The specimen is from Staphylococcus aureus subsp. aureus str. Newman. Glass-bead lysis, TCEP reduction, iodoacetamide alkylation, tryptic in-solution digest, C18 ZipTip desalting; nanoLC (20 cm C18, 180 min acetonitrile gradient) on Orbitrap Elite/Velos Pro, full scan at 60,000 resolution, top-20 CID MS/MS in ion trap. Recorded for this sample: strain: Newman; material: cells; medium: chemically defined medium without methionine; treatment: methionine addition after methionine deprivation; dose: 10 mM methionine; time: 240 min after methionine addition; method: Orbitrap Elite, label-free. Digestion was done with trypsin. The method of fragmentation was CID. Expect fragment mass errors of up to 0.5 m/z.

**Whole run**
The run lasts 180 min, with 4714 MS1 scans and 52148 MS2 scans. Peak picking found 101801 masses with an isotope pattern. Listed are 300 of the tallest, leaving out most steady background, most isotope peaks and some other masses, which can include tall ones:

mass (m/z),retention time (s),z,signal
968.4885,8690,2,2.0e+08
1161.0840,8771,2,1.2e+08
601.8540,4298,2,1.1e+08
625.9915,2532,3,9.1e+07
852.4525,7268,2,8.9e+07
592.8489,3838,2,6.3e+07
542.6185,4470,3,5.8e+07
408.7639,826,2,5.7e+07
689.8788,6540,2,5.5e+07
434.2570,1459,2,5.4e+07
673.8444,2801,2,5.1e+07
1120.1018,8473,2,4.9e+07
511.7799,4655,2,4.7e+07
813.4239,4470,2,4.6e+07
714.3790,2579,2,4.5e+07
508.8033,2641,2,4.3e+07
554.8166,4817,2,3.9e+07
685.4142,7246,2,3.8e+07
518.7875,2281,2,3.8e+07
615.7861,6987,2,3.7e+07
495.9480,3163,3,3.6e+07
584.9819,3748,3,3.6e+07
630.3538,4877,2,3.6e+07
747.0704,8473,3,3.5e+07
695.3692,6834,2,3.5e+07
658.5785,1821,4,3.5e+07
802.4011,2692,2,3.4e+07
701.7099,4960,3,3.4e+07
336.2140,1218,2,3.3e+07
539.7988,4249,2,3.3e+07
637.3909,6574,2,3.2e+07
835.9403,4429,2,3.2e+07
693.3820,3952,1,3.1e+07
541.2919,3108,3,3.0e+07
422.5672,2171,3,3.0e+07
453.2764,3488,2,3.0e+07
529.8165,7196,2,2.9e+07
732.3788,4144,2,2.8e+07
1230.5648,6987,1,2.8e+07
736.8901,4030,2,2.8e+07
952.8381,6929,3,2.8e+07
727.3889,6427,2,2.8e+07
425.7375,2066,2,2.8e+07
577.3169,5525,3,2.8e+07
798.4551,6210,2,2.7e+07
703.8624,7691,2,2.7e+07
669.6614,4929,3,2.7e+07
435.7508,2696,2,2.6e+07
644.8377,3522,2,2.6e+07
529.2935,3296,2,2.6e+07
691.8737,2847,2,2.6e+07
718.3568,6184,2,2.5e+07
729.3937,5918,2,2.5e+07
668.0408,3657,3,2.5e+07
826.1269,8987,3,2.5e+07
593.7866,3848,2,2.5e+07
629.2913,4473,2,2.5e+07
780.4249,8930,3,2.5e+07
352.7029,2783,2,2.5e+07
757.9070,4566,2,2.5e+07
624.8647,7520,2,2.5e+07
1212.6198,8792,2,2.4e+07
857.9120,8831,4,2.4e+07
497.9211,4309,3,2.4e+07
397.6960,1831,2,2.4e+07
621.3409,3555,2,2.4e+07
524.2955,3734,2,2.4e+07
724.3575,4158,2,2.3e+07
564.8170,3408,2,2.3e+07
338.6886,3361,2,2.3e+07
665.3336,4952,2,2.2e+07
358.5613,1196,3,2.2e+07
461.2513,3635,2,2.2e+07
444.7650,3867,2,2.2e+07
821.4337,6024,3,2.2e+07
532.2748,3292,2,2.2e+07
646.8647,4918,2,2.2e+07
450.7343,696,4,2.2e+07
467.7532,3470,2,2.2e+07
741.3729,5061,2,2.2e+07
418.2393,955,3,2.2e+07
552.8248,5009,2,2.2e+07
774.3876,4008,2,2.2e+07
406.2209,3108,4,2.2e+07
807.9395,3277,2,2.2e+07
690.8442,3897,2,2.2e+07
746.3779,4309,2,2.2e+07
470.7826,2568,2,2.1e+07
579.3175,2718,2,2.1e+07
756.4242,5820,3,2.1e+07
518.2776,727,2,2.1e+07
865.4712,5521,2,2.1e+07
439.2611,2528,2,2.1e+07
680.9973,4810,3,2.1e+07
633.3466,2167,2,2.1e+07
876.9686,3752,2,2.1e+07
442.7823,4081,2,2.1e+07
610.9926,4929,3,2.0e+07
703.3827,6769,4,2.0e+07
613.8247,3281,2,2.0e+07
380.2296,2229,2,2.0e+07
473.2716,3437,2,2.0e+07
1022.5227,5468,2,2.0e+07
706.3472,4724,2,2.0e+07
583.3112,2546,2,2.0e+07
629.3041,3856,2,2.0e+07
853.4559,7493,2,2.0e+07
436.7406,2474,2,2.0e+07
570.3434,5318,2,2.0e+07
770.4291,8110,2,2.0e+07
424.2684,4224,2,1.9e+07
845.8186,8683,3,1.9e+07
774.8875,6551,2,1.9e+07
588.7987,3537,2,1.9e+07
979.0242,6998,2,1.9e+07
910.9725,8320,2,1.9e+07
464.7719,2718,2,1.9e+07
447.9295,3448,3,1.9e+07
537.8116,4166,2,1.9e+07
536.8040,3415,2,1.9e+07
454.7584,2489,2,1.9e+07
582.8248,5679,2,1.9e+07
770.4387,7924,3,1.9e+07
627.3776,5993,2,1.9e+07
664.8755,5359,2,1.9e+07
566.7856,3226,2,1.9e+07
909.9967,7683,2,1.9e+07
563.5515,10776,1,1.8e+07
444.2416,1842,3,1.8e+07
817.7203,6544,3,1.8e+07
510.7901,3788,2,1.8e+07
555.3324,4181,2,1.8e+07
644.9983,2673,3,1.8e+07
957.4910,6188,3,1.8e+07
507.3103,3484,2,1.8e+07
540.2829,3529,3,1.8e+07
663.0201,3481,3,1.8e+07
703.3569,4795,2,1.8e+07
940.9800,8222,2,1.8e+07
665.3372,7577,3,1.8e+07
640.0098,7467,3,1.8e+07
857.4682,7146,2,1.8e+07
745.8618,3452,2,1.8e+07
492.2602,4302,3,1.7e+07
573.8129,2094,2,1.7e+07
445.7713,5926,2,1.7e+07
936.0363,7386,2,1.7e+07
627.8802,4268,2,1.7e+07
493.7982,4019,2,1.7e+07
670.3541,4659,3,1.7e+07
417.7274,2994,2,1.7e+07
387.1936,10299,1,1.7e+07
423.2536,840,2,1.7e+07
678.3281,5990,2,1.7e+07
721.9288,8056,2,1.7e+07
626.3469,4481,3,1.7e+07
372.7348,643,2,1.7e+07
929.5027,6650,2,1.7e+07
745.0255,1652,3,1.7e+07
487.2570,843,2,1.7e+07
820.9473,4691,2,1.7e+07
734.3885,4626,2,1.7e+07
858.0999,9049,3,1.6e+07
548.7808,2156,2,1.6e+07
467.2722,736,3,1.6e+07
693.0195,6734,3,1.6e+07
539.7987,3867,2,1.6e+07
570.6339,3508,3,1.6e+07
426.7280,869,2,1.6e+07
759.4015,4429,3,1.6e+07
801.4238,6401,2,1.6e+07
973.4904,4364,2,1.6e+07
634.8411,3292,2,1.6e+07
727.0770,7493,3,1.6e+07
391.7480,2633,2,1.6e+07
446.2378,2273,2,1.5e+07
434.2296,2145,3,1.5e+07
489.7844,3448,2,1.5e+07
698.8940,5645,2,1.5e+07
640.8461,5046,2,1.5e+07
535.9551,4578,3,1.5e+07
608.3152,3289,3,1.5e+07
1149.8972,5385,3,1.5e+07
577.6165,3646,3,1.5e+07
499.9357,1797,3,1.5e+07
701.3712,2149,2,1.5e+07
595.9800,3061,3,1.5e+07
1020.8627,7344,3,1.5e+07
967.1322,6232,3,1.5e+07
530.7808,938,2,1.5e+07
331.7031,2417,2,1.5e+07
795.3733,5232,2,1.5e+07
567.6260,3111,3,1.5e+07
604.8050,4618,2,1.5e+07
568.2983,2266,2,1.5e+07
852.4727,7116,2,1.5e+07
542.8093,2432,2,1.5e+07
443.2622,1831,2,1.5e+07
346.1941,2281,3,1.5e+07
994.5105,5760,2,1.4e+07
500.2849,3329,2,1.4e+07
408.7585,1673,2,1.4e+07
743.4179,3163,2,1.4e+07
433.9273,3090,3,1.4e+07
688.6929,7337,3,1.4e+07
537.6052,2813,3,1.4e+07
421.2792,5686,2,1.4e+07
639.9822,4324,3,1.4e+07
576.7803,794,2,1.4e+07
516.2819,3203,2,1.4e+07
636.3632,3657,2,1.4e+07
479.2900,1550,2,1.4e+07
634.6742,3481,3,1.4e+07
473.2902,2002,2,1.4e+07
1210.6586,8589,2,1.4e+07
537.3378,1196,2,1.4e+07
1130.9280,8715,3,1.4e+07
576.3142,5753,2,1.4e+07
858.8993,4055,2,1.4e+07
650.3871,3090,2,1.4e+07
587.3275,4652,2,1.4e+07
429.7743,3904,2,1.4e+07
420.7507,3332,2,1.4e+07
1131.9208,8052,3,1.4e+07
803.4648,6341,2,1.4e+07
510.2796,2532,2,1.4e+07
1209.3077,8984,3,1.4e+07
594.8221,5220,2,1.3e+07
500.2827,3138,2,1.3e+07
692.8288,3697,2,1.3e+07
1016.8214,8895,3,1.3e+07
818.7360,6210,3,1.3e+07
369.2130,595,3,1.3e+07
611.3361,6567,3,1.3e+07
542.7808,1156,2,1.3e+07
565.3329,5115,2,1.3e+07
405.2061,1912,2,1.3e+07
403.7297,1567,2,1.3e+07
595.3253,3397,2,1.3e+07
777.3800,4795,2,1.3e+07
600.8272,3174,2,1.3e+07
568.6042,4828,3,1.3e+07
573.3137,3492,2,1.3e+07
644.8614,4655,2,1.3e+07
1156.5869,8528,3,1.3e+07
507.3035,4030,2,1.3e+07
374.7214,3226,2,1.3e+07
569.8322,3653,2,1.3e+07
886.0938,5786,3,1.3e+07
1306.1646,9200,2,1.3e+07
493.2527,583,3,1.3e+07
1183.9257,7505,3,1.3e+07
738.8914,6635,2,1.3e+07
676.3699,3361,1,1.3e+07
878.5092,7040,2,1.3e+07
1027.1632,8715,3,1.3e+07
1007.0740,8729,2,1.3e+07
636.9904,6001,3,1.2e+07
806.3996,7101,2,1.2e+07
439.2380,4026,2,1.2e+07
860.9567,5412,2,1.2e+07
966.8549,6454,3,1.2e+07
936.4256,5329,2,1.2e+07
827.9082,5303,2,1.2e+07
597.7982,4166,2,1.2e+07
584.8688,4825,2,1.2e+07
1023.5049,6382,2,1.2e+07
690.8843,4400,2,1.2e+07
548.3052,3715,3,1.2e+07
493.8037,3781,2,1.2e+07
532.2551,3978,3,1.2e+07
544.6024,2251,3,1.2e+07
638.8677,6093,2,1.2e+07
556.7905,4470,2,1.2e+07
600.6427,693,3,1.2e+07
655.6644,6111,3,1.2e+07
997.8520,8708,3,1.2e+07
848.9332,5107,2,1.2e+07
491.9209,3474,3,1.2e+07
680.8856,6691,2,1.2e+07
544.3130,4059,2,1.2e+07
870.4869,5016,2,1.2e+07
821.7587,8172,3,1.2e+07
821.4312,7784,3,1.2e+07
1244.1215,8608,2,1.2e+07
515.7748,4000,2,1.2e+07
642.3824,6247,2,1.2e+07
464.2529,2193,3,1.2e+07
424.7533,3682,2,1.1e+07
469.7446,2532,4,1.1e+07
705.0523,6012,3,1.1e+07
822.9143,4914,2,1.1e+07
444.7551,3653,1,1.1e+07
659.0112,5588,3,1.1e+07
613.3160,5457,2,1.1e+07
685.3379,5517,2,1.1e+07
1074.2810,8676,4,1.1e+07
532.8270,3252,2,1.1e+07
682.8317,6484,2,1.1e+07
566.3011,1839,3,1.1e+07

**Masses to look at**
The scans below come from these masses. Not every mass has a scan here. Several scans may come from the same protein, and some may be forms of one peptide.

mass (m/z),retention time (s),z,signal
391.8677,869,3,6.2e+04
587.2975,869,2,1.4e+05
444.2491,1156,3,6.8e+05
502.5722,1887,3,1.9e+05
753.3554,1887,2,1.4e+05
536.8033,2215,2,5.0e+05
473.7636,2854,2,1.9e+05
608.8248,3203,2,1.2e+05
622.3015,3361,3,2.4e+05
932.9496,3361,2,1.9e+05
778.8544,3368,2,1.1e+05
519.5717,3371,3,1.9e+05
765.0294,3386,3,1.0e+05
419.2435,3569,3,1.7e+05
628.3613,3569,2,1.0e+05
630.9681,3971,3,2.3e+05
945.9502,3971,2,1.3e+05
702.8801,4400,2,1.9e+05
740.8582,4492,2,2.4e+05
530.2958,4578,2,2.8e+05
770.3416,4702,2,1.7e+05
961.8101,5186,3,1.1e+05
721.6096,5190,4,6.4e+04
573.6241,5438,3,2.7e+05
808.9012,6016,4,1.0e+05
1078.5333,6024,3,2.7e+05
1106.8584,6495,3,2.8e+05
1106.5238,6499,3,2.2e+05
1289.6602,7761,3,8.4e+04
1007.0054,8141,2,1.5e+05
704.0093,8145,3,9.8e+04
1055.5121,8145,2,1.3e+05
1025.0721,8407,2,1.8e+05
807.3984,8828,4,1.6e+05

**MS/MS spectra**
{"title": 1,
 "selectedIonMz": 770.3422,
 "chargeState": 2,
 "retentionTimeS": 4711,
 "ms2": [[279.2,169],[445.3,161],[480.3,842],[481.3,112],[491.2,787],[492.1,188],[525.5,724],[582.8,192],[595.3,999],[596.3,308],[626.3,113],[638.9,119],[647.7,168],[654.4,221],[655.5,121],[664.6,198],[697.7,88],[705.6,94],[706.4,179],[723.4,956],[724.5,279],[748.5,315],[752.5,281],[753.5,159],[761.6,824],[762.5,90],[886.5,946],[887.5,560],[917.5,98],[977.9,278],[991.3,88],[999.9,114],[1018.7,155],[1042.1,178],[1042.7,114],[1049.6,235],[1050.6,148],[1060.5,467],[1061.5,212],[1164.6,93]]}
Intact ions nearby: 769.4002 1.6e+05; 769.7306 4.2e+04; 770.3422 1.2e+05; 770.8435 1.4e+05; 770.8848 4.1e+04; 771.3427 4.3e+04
Possible peptides: {"(-17.03)-QTYDYYKDTFGR": "near certain, 99%"}
Identified fragments: y5 at 595.3 | y6 at 723.4 | y7 at 886.5 | y4 at 480.3 | p-H2O++ at 761.6 | b4 at 491.2 | y8++ at 525.5 | y7 isotope at 887.5 | b8 at 1060.5 | y5 isotope at 596.3 | y6 isotope at 724.5 | y8 at 1049.6 | b5 at 654.4 | b8 isotope at 1061.5 | y10++ at 664.6 | y9++ at 582.8 | b4 isotope at 492.1 | y8 isotope at 1050.6 | b5 isotope at 655.5 | a5 at 626.3 | y4 isotope at 481.3 | y9 at 1164.6

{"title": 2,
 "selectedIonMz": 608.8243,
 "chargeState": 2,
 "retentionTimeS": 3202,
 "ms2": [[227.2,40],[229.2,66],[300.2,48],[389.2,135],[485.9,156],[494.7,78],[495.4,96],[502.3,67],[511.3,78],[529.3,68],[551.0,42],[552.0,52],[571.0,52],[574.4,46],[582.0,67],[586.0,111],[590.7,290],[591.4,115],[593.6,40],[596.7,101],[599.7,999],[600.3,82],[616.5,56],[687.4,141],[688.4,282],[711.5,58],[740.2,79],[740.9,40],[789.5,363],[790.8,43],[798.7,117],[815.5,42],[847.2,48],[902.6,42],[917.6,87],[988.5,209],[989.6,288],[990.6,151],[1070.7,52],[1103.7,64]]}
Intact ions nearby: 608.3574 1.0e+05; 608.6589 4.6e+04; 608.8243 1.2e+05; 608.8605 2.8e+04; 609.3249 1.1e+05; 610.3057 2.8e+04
Possible peptides: {"IDAQTGEILEK": "near certain, 99%"}
Identified fragments: p-H2O++ at 599.7 | y7 at 789.5 | y6 at 688.4 | y9 at 988.5 | y9-H2O++ at 485.9 | a7 at 687.4 | y3 at 389.2 | y8 at 917.6 | b5-H2O at 511.3 | b5 at 529.3 | y4 at 502.3 | b2 at 229.2 | b10 at 1070.7 | b3 at 300.2

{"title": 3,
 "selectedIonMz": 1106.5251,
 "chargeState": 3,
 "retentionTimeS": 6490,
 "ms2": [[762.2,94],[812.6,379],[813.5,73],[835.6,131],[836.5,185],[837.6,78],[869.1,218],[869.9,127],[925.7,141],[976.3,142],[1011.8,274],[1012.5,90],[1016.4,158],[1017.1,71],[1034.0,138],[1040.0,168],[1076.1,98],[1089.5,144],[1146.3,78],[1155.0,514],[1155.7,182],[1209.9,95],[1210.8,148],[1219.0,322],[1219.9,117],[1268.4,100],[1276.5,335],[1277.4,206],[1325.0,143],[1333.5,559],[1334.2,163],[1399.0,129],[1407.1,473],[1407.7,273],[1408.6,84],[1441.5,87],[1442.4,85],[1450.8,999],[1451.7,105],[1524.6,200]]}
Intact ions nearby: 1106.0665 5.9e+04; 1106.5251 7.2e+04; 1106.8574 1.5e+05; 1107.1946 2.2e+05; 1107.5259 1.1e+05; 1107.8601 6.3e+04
Possible peptides: {"LSAFSFNDQTGQATLITNEDENFVKDEQR": "very likely, 90%"}
Identified fragments: y23++ at 1333.5 | y20++ at 1155.0 | y24++ at 1407.1 | y22++ at 1276.5 | y21++ at 1219.0 | y17++ at 1011.8 | y14++ at 869.1 | y27+++ at 1040.0 | y26+++ at 1016.4 | y16++ at 976.3 | y15++ at 925.7

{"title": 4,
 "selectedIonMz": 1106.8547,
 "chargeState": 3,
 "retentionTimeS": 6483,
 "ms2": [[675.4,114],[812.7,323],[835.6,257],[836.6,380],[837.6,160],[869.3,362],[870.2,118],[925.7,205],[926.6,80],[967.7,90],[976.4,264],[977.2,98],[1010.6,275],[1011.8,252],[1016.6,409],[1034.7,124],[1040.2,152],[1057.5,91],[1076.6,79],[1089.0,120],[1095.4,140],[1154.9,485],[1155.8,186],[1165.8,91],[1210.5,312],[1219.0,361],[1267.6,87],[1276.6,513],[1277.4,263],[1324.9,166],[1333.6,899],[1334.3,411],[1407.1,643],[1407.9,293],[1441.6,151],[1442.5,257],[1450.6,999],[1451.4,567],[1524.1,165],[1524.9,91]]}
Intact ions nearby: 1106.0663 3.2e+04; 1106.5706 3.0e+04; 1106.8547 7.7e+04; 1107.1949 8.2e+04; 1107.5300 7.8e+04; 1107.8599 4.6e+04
Possible peptides: {"LSAFSFNDQTGQATLITNEDEN(+0.98)FVKDEQR": "toss-up, 45%", "LSAFSFNDQTGQATLITN(+0.98)EDENFVKDEQR": "long shot, 30%", "LSAFSFNDQTGQATLITNEDENFVKDEQ(+0.98)R": "long shot, 10%"}
Positional isomers that this scan does not fully resolve.
Identified fragments for the leading candidate: y25++ at 1450.6 | y23++ at 1333.6 | y24++ at 1407.1 | y22++ at 1276.6 | y20++ at 1154.9 | y26+++ at 1016.6 | y14++ at 869.3 | y21++ at 1219.0 | b9 or y26-H2O+++ at 1010.6 | y16++ at 976.4 | y26++ at 1524.1 | y27+++ at 1040.2 | y5 at 675.4 | y9 at 1165.8 | y25+++ or y16-H2O++ at 967.7 | y22-H2O++ at 1267.6

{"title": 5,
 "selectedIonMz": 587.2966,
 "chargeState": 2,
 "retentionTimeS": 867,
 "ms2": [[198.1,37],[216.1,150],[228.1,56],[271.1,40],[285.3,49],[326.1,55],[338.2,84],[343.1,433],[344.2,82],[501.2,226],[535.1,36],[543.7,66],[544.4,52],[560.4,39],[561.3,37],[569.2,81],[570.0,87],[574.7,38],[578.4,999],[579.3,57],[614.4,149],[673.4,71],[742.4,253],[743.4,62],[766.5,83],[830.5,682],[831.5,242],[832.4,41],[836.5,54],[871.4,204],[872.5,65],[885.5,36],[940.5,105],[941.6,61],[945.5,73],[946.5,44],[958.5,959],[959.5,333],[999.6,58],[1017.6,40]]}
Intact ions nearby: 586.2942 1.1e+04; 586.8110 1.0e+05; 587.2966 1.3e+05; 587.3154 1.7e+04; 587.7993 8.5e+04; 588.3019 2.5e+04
Possible peptides: {"SKSEQIYYR": "near certain, 99%"}
Identified fragments: p-H2O++ at 578.4 | y7 at 958.5 | y7 isotope at 959.5 | y5 at 742.4 | y3 at 501.2 | y6 at 871.4 | b2 at 216.1 | y4 at 614.4 | y7-H2O at 940.5 | y2 at 338.2 | b6 at 673.4 | y8++ at 543.7 | y6 isotope at 872.5 | y5 isotope at 743.4 | y7-H2O isotope at 941.6 | b8 at 999.6 | b7 at 836.5 | b3-H2O at 285.3 | b5 at 560.4 | b2-H2O at 198.1

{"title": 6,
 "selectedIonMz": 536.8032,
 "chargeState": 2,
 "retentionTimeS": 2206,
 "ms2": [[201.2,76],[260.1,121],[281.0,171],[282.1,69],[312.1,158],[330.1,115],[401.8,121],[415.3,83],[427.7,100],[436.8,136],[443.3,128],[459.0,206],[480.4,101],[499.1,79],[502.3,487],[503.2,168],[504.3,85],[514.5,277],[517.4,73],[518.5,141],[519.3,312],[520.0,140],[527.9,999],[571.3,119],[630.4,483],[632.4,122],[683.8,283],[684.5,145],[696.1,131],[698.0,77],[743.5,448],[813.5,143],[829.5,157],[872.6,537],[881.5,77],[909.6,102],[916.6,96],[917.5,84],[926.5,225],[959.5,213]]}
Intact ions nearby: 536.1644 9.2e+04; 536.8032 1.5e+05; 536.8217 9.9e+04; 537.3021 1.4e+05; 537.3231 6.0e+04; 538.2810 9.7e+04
Possible peptides: {"LSELQNQLK": "near certain, 99%"}
Identified fragments: p-H2O++ at 527.9 | y7 at 872.6 | y4 at 502.3 | y5 at 630.4 | y6 at 743.5 | b8 at 926.5 | y8 at 959.5 | y4 isotope at 503.2 | b3-H2O at 312.1 | b7 at 813.5 | y7++ at 436.8 | b4 at 443.3 | y2 at 260.1 | b5 at 571.3 | b3 at 330.1 | b8-NH3 at 909.6 | y8++ at 480.4 | a4 at 415.3 | b2 at 201.2

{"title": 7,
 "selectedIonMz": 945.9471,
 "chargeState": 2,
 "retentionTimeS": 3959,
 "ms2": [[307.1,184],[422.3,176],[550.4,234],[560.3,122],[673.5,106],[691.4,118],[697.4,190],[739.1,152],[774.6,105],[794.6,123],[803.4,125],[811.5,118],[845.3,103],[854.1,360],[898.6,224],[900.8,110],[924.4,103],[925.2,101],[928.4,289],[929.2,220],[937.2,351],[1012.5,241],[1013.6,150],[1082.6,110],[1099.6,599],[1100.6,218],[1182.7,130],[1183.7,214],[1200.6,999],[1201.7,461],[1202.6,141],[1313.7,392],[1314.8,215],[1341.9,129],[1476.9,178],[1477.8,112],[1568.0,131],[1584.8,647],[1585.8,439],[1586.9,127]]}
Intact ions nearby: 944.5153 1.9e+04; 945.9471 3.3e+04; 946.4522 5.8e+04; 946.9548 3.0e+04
Possible peptides: {"ALTEYLTSNSNFKDC(+57.02)K": "near certain, 99%"}
Identified fragments: y10 at 1200.6 | b14 at 1584.8 | y9 at 1099.6 | y10 isotope at 1201.7 | b14 isotope at 1585.8 | y11 at 1313.7 | y14++ at 854.1 | p-H2O++ at 937.2 | y8 at 1012.5 | y4 or a5 at 550.4 | y7 at 898.6 | y9 isotope at 1100.6 | y11 isotope at 1314.8 | y10-NH3 at 1183.7 | y5 at 697.4 | y2 at 307.1 | y12 at 1476.9 | y3 at 422.3 | y12++ at 739.1 | y8 isotope at 1013.6 | b12 at 1341.9 | y13++ at 803.4 | y13-H2O++ or y6-NH3 at 794.6 | b5-H2O at 560.3 | y6 at 811.5 | b6 at 691.4 | y12 isotope at 1477.8 | y9-NH3 at 1082.6 | b6-H2O at 673.5 | b7-H2O at 774.6

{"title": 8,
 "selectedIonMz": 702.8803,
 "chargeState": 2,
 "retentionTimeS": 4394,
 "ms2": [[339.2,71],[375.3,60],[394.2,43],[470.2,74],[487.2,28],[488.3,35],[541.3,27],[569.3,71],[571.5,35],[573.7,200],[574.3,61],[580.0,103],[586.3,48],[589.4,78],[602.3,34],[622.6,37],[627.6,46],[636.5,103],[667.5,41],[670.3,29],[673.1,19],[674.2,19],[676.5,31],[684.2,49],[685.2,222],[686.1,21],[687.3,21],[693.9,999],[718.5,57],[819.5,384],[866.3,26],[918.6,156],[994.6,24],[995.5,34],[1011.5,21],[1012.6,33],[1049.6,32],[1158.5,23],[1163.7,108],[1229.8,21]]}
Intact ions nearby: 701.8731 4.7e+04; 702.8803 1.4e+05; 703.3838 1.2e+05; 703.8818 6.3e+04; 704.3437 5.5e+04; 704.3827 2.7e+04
Possible peptides: {"QINMVTETITVR": "near certain, 99%"}
Identified fragments: p-H2O++ at 693.9 | y7 at 819.5 | y8 at 918.6 | y10 at 1163.7 | y5 at 589.4 | b4-NH3 at 470.2 | b3-NH3 at 339.2 | b5-NH3 at 569.3 | y3 at 375.3 | y6 at 718.5 | b5 at 586.3 | y4 at 488.3 | y5-H2O at 571.5 | b9-H2O at 1012.6 | y9 at 1049.6 | b6-NH3 at 670.3 | b4 at 487.2

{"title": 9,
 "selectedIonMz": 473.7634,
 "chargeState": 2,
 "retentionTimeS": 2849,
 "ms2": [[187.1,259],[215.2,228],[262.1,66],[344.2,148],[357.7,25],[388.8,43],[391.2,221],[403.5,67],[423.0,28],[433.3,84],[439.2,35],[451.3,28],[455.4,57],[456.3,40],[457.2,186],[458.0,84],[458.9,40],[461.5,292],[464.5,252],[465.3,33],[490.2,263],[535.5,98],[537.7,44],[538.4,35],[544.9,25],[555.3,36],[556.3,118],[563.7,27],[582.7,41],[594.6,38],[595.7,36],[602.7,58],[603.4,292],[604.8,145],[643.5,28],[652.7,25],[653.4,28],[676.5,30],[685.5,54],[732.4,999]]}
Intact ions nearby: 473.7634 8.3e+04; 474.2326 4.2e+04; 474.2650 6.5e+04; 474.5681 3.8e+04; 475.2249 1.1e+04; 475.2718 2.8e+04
Possible peptides: {"TLELVESR": "near certain, 99%"}
Identified fragments: y6 at 732.4 | y5 at 603.4 | y4 at 490.2 | a2 at 187.1 | b2 at 215.2 | y3 at 391.2 | b4 at 457.2 | b3 at 344.2 | b5 at 556.3 | y2 at 262.1 | b6 at 685.5 | b4-H2O at 439.2 | b5-H2O at 538.4

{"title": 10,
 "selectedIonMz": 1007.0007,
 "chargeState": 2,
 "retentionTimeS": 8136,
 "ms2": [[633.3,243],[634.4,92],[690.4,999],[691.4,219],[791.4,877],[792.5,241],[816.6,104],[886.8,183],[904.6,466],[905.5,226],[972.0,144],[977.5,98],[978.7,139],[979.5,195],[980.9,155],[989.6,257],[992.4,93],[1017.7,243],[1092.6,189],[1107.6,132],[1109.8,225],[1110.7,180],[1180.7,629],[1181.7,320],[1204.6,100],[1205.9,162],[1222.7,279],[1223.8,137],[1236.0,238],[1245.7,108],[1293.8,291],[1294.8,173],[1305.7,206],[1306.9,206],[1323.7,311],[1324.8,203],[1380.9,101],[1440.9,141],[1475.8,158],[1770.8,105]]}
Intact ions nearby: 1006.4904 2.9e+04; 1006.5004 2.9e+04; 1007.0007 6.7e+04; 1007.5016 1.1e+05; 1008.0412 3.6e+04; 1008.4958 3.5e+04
Possible peptides: {"LDNETFIYLITGPNMSGK": "very likely, 90%"}
Identified fragments: y7 at 690.4 | y8 at 791.4 | y11 at 1180.7 | y9 at 904.6 | y11 isotope at 1181.7 | b11 at 1323.7 | y12 at 1293.8 | b10 at 1222.7 | y6 at 633.3 | y10 at 1017.7 | y8 isotope at 792.5 | y9 isotope at 905.5 | b9 at 1109.8 | y7 isotope at 691.4 | b11-H2O at 1305.7 | b11 isotope at 1324.8 | b8-NH3 at 979.5 | b9-NH3 at 1092.6 | b9 isotope at 1110.7 | y12 isotope at 1294.8 | y13 at 1440.9 | b8-H2O at 978.7 | b10 isotope at 1223.8 | b7-NH3 at 816.6 | b12 at 1380.9 | b10-H2O at 1204.6 | y6 isotope at 634.4

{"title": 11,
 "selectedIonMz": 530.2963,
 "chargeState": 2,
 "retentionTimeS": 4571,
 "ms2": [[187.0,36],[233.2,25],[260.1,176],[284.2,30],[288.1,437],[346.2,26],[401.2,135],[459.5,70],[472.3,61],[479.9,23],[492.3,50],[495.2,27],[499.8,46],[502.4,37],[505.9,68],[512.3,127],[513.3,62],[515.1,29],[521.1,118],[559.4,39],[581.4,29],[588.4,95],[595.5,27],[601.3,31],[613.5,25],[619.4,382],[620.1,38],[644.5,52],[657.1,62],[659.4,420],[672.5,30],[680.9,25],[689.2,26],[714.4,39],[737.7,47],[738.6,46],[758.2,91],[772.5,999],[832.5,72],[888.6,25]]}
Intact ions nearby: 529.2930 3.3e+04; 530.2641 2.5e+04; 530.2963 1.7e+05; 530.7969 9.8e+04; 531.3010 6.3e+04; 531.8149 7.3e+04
Possible peptides: {"TWLAELQAK": "near certain, 99%"}
Identified fragments: y7 at 772.5 | b2 at 288.1 | y6 at 659.4 | a2 at 260.1 | b3 at 401.2 | p-H2O++ at 521.1 | y5 at 588.4 | y4 at 459.5 | b4 at 472.3 | b6 at 714.4 | b5 at 601.3 | y3 at 346.2 | y8++ at 479.9

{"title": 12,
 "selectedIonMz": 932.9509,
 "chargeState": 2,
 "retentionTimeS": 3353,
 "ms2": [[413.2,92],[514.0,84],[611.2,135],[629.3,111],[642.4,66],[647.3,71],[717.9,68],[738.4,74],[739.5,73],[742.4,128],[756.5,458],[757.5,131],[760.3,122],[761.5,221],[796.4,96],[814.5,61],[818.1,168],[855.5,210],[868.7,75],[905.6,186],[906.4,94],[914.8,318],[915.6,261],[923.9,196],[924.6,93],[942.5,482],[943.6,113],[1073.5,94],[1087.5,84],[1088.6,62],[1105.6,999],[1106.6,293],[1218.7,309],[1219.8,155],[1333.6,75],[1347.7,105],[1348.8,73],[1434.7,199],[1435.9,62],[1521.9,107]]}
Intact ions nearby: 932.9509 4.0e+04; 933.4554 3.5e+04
Possible peptides: {"ETLSSEIYSVNQTEHK": "near certain, 99%"}
Identified fragments: y9 at 1105.6 | y8 at 942.5 | y6 at 756.5 | y10 at 1218.7 | y9 isotope at 1106.6 | y13++ at 761.5 | y7 at 855.5 | y12 at 1434.7 | p-H2O++ at 923.9 | b8-H2O at 905.6 | y14++ at 818.1 | y10 isotope at 1219.8 | y6 isotope at 757.5 | b7-H2O at 742.4 | b7 at 760.3 | y8 isotope at 943.6 | b6-H2O at 629.3 | y13 at 1521.9 | y11 at 1347.7 | b8-H2O isotope at 906.4 | y3 or b4-H2O at 413.2 | y9-H2O at 1087.5 | y15++ at 868.7 | b12-H2O at 1333.6 | y6-H2O at 738.4 | y11 isotope at 1348.8 | b6 at 647.3 | y12++ at 717.9 | y5 at 642.4

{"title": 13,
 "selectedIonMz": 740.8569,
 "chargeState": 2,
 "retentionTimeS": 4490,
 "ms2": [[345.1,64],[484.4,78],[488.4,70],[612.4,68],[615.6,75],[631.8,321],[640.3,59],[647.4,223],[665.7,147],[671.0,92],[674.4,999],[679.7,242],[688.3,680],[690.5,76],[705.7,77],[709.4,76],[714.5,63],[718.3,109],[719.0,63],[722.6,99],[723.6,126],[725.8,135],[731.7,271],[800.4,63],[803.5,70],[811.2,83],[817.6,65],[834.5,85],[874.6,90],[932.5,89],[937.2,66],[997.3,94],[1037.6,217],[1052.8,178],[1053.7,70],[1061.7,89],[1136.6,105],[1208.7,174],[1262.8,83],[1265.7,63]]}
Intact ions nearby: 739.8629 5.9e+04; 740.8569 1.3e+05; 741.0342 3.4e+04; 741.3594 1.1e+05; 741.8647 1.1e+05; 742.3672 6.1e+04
Possible peptides: {"TNEVYNIYHQIS": "near certain, 99%"}
Identified fragments: b11++ at 688.3 | b10++ at 631.8 | y5 at 647.4 | y8 at 1037.6 | y9 at 1136.6 | y7 at 874.6 | b7 at 834.5 | b10 at 1262.8 | y4 at 484.4 | y11++ at 690.5 | b3 at 345.1 | y10 at 1265.7

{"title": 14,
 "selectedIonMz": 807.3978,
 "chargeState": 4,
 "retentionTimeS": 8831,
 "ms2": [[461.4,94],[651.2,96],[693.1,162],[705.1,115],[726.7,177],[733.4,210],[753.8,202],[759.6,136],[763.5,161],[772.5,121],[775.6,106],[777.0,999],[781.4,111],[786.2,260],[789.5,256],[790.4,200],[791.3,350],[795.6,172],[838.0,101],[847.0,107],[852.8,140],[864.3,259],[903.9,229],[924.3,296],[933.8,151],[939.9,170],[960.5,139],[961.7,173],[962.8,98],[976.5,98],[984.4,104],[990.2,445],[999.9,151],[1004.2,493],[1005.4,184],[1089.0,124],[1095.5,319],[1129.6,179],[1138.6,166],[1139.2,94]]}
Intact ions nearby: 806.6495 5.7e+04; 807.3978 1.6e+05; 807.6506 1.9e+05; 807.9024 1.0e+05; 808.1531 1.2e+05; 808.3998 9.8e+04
Possible peptides: no confident match

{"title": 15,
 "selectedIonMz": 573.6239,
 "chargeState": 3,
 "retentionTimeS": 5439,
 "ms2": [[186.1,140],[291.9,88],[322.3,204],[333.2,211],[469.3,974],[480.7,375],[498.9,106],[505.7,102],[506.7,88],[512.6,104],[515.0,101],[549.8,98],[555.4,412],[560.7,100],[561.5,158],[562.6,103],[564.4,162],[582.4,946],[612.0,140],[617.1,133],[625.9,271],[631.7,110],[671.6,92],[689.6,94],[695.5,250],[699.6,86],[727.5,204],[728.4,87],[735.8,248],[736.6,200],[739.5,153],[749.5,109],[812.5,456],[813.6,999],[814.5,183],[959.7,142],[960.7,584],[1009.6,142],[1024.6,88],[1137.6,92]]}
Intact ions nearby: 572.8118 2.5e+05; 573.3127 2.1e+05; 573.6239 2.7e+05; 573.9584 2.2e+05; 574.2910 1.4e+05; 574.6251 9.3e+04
Possible peptides: {"IKSEYQDC(+57.02)LLFFR": "near certain, 99%"}
Identified fragments: y3 at 469.3 | y4 at 582.4 | b10++ at 625.9 | y5 at 695.5 | y2 at 322.3 | y4-H2O at 564.4 | y11++ at 739.5 | y9++ at 631.7 | b6 at 749.5 | y8++ at 549.8 | b9 at 1137.6 | y4++ at 291.9 | b8 at 1024.6 | b11++ at 699.6

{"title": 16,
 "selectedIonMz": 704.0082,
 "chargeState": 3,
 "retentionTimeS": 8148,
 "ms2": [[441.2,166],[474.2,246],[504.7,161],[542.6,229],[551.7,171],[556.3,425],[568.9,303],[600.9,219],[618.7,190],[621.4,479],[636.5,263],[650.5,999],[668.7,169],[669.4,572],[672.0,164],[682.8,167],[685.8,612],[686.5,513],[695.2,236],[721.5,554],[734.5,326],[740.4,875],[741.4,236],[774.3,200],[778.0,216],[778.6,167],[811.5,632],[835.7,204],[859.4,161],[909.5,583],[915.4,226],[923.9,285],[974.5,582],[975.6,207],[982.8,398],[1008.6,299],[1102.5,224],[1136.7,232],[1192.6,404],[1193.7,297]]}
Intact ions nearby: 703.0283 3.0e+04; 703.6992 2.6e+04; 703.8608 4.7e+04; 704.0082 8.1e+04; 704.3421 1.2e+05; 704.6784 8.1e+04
Possible peptides: {"DLSHIEDVVQYAAIDYMK": "near certain, 99%"}
Identified fragments: b11++ at 650.5 | y6 at 740.4 | y7 at 811.5 | b12++ at 685.8 | b8 at 909.5 | y8 at 974.5 | y5 at 669.4 | b13++ at 721.5 | y4 at 556.3 | b17++ at 982.8 | b10++ at 568.9 | b9 at 1008.6 | y6 isotope at 741.4 | b10 at 1136.7 | y9 at 1102.5 | b14++ at 778.0 | y8 isotope at 975.6 | b15++ at 835.7 | y9++ at 551.7 | y3 at 441.2 | b9++ at 504.7

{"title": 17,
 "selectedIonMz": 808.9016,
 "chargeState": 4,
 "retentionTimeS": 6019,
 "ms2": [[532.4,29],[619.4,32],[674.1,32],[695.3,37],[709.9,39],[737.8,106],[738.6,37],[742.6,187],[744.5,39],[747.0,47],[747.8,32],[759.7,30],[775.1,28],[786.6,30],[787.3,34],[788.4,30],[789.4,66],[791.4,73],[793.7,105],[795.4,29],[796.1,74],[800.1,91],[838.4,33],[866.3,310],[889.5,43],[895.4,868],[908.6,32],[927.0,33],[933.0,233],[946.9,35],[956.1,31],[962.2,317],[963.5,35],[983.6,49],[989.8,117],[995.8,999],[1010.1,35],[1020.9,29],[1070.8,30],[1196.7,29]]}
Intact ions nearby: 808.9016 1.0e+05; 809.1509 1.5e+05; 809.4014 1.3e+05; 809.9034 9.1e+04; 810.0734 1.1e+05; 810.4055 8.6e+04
Possible peptides: {"TFTSLSGANDVVAHELTHGVTQETANLEYK": "very likely, 90%"}
Identified fragments: y28+++ at 995.8 | y25+++ at 895.4 | y27+++ at 962.2 | y24+++ at 866.3 | y26+++ at 933.0 | y28-H2O+++ at 989.8 | y7 at 838.4 | y19++ at 1070.8 | y10 at 1196.7 | b5-H2O at 532.4 | y18++ at 1020.9

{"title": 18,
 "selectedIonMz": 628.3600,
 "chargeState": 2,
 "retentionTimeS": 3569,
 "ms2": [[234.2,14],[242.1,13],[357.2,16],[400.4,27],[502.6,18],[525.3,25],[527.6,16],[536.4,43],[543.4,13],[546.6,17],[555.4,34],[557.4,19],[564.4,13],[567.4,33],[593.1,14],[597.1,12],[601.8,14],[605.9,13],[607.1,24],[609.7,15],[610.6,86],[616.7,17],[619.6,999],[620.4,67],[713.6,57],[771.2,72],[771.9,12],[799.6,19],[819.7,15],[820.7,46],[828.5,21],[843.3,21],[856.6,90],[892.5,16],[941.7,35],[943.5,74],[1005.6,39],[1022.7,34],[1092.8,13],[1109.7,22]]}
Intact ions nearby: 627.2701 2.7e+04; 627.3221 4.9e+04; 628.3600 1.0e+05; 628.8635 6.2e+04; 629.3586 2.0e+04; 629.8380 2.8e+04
Possible peptides: {"QWIDRPLISK": "very likely, 95%"}
Identified fragments: p-H2O++ at 619.6 | y6 at 713.6 | b8-NH3 at 1005.6 | y8 at 941.7 | b8 at 1022.7 | a3 at 400.4 | b4-H2O at 525.3 | y7 at 828.5 | y2 at 234.2

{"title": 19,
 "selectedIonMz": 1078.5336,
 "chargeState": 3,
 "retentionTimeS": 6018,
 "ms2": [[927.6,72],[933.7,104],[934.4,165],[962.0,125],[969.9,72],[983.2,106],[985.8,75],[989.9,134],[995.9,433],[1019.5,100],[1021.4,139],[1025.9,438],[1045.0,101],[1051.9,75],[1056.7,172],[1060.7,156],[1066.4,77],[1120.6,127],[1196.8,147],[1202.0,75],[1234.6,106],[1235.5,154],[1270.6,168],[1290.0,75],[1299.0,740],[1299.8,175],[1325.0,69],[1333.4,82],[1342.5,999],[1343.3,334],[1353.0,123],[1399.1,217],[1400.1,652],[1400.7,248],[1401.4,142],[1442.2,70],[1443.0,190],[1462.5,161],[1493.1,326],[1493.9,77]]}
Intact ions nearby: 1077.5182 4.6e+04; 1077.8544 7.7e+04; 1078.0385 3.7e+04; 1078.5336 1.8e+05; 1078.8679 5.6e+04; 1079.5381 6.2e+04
Possible peptides: {"TFTSLSGAN(+0.98)DVVAHELTHGVTQETANLEYK": "toss-up, 45%", "TFTSLSGANDVVAHELTHGVTQETANLEYK picked at isotope +1": "long shot, 35%", "TFTSLSGANDVVAHELTHGVTQETAN(+0.98)LEYK": "long shot, 5%"}
The extra dalton could be deamidation or an isotope peak.
Identified fragments for the leading candidate: y24++ at 1299.0 | y28++ at 1493.1 | y27++ at 1443.0 | y22++ at 1235.5 | y10 at 1196.8 | y18++ at 1021.4 | y12 at 1353.0 | y17++ at 985.8

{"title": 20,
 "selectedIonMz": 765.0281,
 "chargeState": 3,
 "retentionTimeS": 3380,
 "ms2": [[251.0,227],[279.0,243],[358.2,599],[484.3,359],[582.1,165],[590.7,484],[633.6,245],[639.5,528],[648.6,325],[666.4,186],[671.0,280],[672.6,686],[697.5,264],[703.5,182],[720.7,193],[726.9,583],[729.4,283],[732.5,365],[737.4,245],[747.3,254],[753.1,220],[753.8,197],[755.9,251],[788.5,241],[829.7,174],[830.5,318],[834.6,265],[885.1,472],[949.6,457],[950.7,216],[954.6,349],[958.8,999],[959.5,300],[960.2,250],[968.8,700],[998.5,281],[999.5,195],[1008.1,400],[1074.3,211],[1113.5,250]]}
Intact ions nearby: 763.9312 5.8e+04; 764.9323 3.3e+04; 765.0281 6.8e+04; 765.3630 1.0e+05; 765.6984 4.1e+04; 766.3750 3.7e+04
Possible peptides: {"DYVFTEKDN(+0.98)GGVHTNSGIPNK": "near certain, 98%"}
Identified fragments: y18++ at 958.8 | b18++ at 968.8 | y19+++ at 672.6 | y3 at 358.2 | y20+++ at 726.9 | y18+++ or y13-H2O++ at 639.5 | y12++ or y17+++ at 590.7 | y17++ at 885.1 | y19++ at 1008.1 | b13++ at 732.5 | y9++ at 484.3 | y13++ at 648.6 | y8 at 830.5 | b18-H2O++ at 959.5 | y7 at 729.4 | b8 at 998.5 | y16++ at 834.6 | b9 at 1113.5 | b2 at 279.0 | a2 at 251.0 | b20++ at 1074.3 | b8 isotope at 999.5

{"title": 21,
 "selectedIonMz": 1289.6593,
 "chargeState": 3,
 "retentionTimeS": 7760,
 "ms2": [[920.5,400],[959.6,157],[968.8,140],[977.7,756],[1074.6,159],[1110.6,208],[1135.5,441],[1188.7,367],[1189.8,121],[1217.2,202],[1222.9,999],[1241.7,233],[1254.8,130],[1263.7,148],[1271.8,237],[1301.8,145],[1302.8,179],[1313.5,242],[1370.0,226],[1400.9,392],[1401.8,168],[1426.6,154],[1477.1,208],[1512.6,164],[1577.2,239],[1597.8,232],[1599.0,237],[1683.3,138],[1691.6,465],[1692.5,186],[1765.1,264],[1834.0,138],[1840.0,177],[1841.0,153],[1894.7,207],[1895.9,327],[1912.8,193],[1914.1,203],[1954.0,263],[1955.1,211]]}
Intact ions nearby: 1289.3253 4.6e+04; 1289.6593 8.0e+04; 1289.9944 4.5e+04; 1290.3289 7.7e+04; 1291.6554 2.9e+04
Possible peptides: {"VTHFNDEATLLNEITTINPNEVVINDNISDNLKR picked at isotope +1": "long shot, 30%", "VTHFNDEATLLNEITTIN(+0.98)PNEVVINDNISDNLKR": "long shot, 30%", "VTHFNDEATLLN(+0.98)EITTINPNEVVINDNISDNLKR": "long shot, 5%", "VTHFNDEATLLNEITTINPNEVVIN(+0.98)DNISDNLKR": "long shot, 5%"}
Identified fragments for the leading candidate: y32+++ at 1222.9 | y17++ at 977.7 | y30++ at 1691.6 | y20++ at 1135.5 | y16++ at 920.5 | y12 at 1400.9 | y10 at 1188.7 | y31++ at 1765.1 | y17 at 1954.0 | y23++ at 1313.5 | y28++ at 1577.2 | b14 isotope at 1599.0 | b11 at 1241.7 | b14 at 1597.8 | y24++ at 1370.0 | y17 isotope at 1955.1 | y26++ at 1477.1 | b10-H2O or b20-H2O++ at 1110.6 | y16 at 1840.0 | y12 isotope at 1401.8 | y27++ at 1512.6 | y9 at 1074.6 | y8 at 959.6 | y25++ at 1426.6 | y16 isotope at 1841.0 | y11 at 1301.8 | y17-H2O++ at 968.8 | y10 isotope at 1189.8

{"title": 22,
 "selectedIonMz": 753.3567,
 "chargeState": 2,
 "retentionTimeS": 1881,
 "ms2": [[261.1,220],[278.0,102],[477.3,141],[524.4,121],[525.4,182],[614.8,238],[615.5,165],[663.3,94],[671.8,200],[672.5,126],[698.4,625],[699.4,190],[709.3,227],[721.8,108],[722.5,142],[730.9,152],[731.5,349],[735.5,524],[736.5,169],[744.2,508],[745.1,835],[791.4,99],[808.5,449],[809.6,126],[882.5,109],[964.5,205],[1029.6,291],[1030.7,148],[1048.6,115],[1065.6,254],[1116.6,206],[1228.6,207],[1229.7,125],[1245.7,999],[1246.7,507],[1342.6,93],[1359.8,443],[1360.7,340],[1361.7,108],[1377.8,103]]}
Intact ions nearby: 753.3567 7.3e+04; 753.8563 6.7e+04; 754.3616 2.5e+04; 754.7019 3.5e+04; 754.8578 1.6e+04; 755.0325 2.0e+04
Possible peptides: {"YNYTRPSFSENK": "near certain, 99%"}
Identified fragments: b10 at 1245.7 | b5 at 698.4 | p-H2O++ at 744.2 | b10 isotope at 1246.7 | y7 at 808.5 | b11 at 1359.8 | b11 isotope at 1360.7 | b8 at 1029.6 | y9 at 1065.6 | b2-NH3 or y2 at 261.1 | y10 at 1228.6 | b9 at 1116.6 | y8 at 964.5 | b5 isotope at 699.4 | b4-NH3 at 525.4 | b8 isotope at 1030.7 | y4 at 477.3 | y7 isotope at 809.6 | y10 isotope at 1229.7 | b4-H2O or y9-H2O++ at 524.4 | y9-NH3 at 1048.6 | b7 at 882.5 | y7-NH3 at 791.4 | b11-NH3 or y11 at 1342.6

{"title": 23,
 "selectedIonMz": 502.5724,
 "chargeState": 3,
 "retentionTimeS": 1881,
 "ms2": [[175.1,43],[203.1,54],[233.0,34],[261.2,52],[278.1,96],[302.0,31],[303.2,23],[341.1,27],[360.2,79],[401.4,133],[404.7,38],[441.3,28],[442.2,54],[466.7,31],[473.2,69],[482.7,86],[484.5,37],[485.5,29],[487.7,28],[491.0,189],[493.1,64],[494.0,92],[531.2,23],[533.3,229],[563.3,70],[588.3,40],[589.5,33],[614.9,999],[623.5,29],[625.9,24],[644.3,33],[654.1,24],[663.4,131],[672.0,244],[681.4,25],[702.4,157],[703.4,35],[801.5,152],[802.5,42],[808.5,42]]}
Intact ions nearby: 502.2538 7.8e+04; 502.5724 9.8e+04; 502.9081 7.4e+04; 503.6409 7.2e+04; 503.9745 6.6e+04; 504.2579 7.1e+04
Possible peptides: {"YNYTRPSFSENK": "near certain, 99%"}
Identified fragments: y10++ at 614.9 | y11++ at 672.0 | y9++ at 533.3 | b2 at 278.1 | y8++ at 482.7 | y7 at 808.5 | b10++ at 623.5 | b3 at 441.3 | b5-NH3 at 681.4

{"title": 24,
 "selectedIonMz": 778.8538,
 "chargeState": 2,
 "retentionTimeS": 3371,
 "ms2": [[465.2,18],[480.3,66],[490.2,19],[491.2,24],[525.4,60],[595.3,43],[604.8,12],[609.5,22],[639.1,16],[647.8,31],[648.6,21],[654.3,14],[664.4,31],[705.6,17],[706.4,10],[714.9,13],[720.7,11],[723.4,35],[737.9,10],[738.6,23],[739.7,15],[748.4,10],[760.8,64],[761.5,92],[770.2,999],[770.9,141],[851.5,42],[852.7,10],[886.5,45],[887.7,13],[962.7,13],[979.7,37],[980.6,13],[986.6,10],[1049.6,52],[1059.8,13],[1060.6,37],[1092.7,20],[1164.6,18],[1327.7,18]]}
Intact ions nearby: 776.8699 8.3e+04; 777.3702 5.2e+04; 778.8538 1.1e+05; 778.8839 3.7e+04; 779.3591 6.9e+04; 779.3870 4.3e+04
Against scan 1, the neutral mass is about 17.02 Da heavier. The peaks in common include scan 1's y4, y5, y6, y7, y8, y8++ and y10++.
Possible peptides: {"QTYDYYKDTFGR": "near certain, 99%"}
Identified fragments: p-H2O++ at 770.2 | y4 at 480.3 | y8++ at 525.4 | y8 at 1049.6 | y7 at 886.5 | y5 at 595.3 | b8-NH3 at 1060.6 | y6 at 723.4 | y10++ at 664.4 | b4-NH3 at 491.2

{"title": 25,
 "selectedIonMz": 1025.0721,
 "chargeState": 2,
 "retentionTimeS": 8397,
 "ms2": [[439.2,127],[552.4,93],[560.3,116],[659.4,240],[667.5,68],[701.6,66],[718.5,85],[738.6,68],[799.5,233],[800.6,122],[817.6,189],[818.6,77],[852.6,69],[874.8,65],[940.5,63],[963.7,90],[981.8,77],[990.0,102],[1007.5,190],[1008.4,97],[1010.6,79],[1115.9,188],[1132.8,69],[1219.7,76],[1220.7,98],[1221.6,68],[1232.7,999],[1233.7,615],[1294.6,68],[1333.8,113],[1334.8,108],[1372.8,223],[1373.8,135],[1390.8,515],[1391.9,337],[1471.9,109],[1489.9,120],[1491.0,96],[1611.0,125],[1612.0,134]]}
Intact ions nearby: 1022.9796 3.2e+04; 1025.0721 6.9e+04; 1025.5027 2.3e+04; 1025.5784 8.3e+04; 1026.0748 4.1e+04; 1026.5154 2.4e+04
Possible peptides: {"AVLYLVGTPIGNLADITYR": "near certain, 99%"}
Identified fragments: y11 at 1232.7 | y11 isotope at 1233.7 | y13 at 1390.8 | y13 isotope at 1391.9 | b6 at 659.4 | b8-H2O at 799.5 | y13-H2O at 1372.8 | b8 at 817.6 | b16 isotope at 1612.0 | y3 at 439.2 | b16 at 1611.0 | b8-H2O isotope at 800.6 | y14 at 1489.9 | b5 at 560.3 | y12 at 1333.8 | y14-H2O at 1471.9 | y12 isotope at 1334.8 | y18++ at 990.0 | y14 isotope at 1491.0 | y4 at 552.4 | b10-NH3 at 1010.6 | b8 isotope at 818.6 | y6 at 738.6 | y5 at 667.5 | y16-H2O++ at 874.8

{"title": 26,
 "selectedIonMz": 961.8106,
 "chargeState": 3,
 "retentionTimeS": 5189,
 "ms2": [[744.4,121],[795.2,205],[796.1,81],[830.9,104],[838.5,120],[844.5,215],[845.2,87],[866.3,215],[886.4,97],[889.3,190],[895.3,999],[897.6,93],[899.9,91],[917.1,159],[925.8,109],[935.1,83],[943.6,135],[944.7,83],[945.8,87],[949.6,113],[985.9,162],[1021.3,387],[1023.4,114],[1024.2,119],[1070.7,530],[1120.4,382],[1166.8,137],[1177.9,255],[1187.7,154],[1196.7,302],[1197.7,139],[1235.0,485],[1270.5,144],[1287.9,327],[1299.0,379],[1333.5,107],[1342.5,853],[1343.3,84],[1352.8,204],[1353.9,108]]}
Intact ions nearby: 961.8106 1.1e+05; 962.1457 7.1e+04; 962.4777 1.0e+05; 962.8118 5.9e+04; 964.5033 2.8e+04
Against scan 17, this peptide measures about 349.17 Da lighter. The peaks in common include that scan's y7, y10, y18++ and y19++.
Possible peptides: {"SLSGANDVVAHELTHGVTQETANLEYK": "near certain, 99%"}
Identified fragments: b18++ at 895.3 | y25++ at 1342.5 | y19++ at 1070.7 | y22++ at 1235.0 | y18++ at 1021.3 | y20++ at 1120.4 | y24++ at 1299.0 | b25++ at 1287.9 | y10 at 1196.7 | y21++ at 1177.9 | b17++ at 844.5 | b16++ at 795.2 | y12 at 1352.8 | y17++ at 985.9 | y16++ at 917.1 | y23++ at 1270.5 | y10 isotope at 1197.7 | b23++ at 1166.8 | b8 at 744.4 | y7 at 838.5 | y8-H2O at 949.6 | y12 isotope at 1353.9 | b10-NH3 at 897.6

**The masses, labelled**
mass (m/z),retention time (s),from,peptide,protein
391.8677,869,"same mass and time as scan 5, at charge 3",SKSEQIYYR,aur
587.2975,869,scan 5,SKSEQIYYR,aur
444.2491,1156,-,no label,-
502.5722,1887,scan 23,YNYTRPSFSENK,mutS
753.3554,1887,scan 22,YNYTRPSFSENK,mutS
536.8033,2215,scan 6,LSELQNQLK,mutS
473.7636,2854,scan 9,TLELVESR,mutS
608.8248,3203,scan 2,IDAQTGEILEK,aur
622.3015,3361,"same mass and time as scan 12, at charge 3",ETLSSEIYSVNQTEHK,mutS
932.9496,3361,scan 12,ETLSSEIYSVNQTEHK,mutS
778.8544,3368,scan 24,QTYDYYKDTFGR,aur
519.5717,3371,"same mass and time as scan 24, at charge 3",QTYDYYKDTFGR,aur
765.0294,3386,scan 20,DYVFTEKDN(+0.98)GGVHTNSGIPNK,aur
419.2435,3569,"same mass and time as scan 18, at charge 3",QWIDRPLISK,mutS
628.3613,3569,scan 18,QWIDRPLISK,mutS
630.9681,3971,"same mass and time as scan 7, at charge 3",ALTEYLTSNSNFKDC(+57.02)K,aur
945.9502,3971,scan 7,ALTEYLTSNSNFKDC(+57.02)K,aur
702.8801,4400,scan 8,QINMVTETITVR,mutS
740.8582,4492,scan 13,TNEVYNIYHQIS,rsmI
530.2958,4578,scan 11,TWLAELQAK,mutS
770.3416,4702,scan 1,(-17.03)-QTYDYYKDTFGR,aur
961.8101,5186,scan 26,SLSGANDVVAHELTHGVTQETANLEYK,aur
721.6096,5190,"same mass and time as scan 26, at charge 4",SLSGANDVVAHELTHGVTQETANLEYK,aur
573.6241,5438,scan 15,IKSEYQDC(+57.02)LLFFR,mutS
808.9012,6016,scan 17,TFTSLSGANDVVAHELTHGVTQETANLEYK,aur
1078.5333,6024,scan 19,TFTSLSGAN(+0.98)DVVAHELTHGVTQETANLEYK (uncertain),aur
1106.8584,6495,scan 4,LSAFSFNDQTGQATLITNEDEN(+0.98)FVKDEQR (site uncertain),aur
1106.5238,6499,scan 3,LSAFSFNDQTGQATLITNEDENFVKDEQR,aur
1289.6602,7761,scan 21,VTHFNDEATLLNEITTINPNEVVINDNISDNLKR picked at isotope +1 (only a guess),"mutS, if the peptide is right"
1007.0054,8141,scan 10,LDNETFIYLITGPNMSGK,mutS
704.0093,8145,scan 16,DLSHIEDVVQYAAIDYMK,mutS
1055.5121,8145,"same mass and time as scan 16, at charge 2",DLSHIEDVVQYAAIDYMK,mutS
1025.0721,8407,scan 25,AVLYLVGTPIGNLADITYR,rsmI
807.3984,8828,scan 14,no label,-

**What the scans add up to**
- Scans 1, 2, 3, 4, 5, 7, 17, 19, 20, 24 and 26: 8 peptides of Neutral metalloproteinase (aur, A0A0H3KFC0). These scans cover residues 192-202, 245-273, 284-295, 339-368, 424-444 and 456-480 of its 509 residues.
- Scans 6, 8, 9, 10, 11, 12, 15, 16, 18, 22 and 23: 10 peptides of DNA mismatch repair protein MutS (mutS, A6QGJ4). These scans cover residues 14-26, 185-212, 232-249, 291-300, 429-437, 552-571, 591-608 and 864-872 of its 872 residues. Scan 21 may belong here too.
- Scans 13 and 25: 2 peptides of Ribosomal RNA small subunit methyltransferase I (rsmI, A0A0H3KB14). These scans cover residues 2-20 and 268-279 of its 279 residues.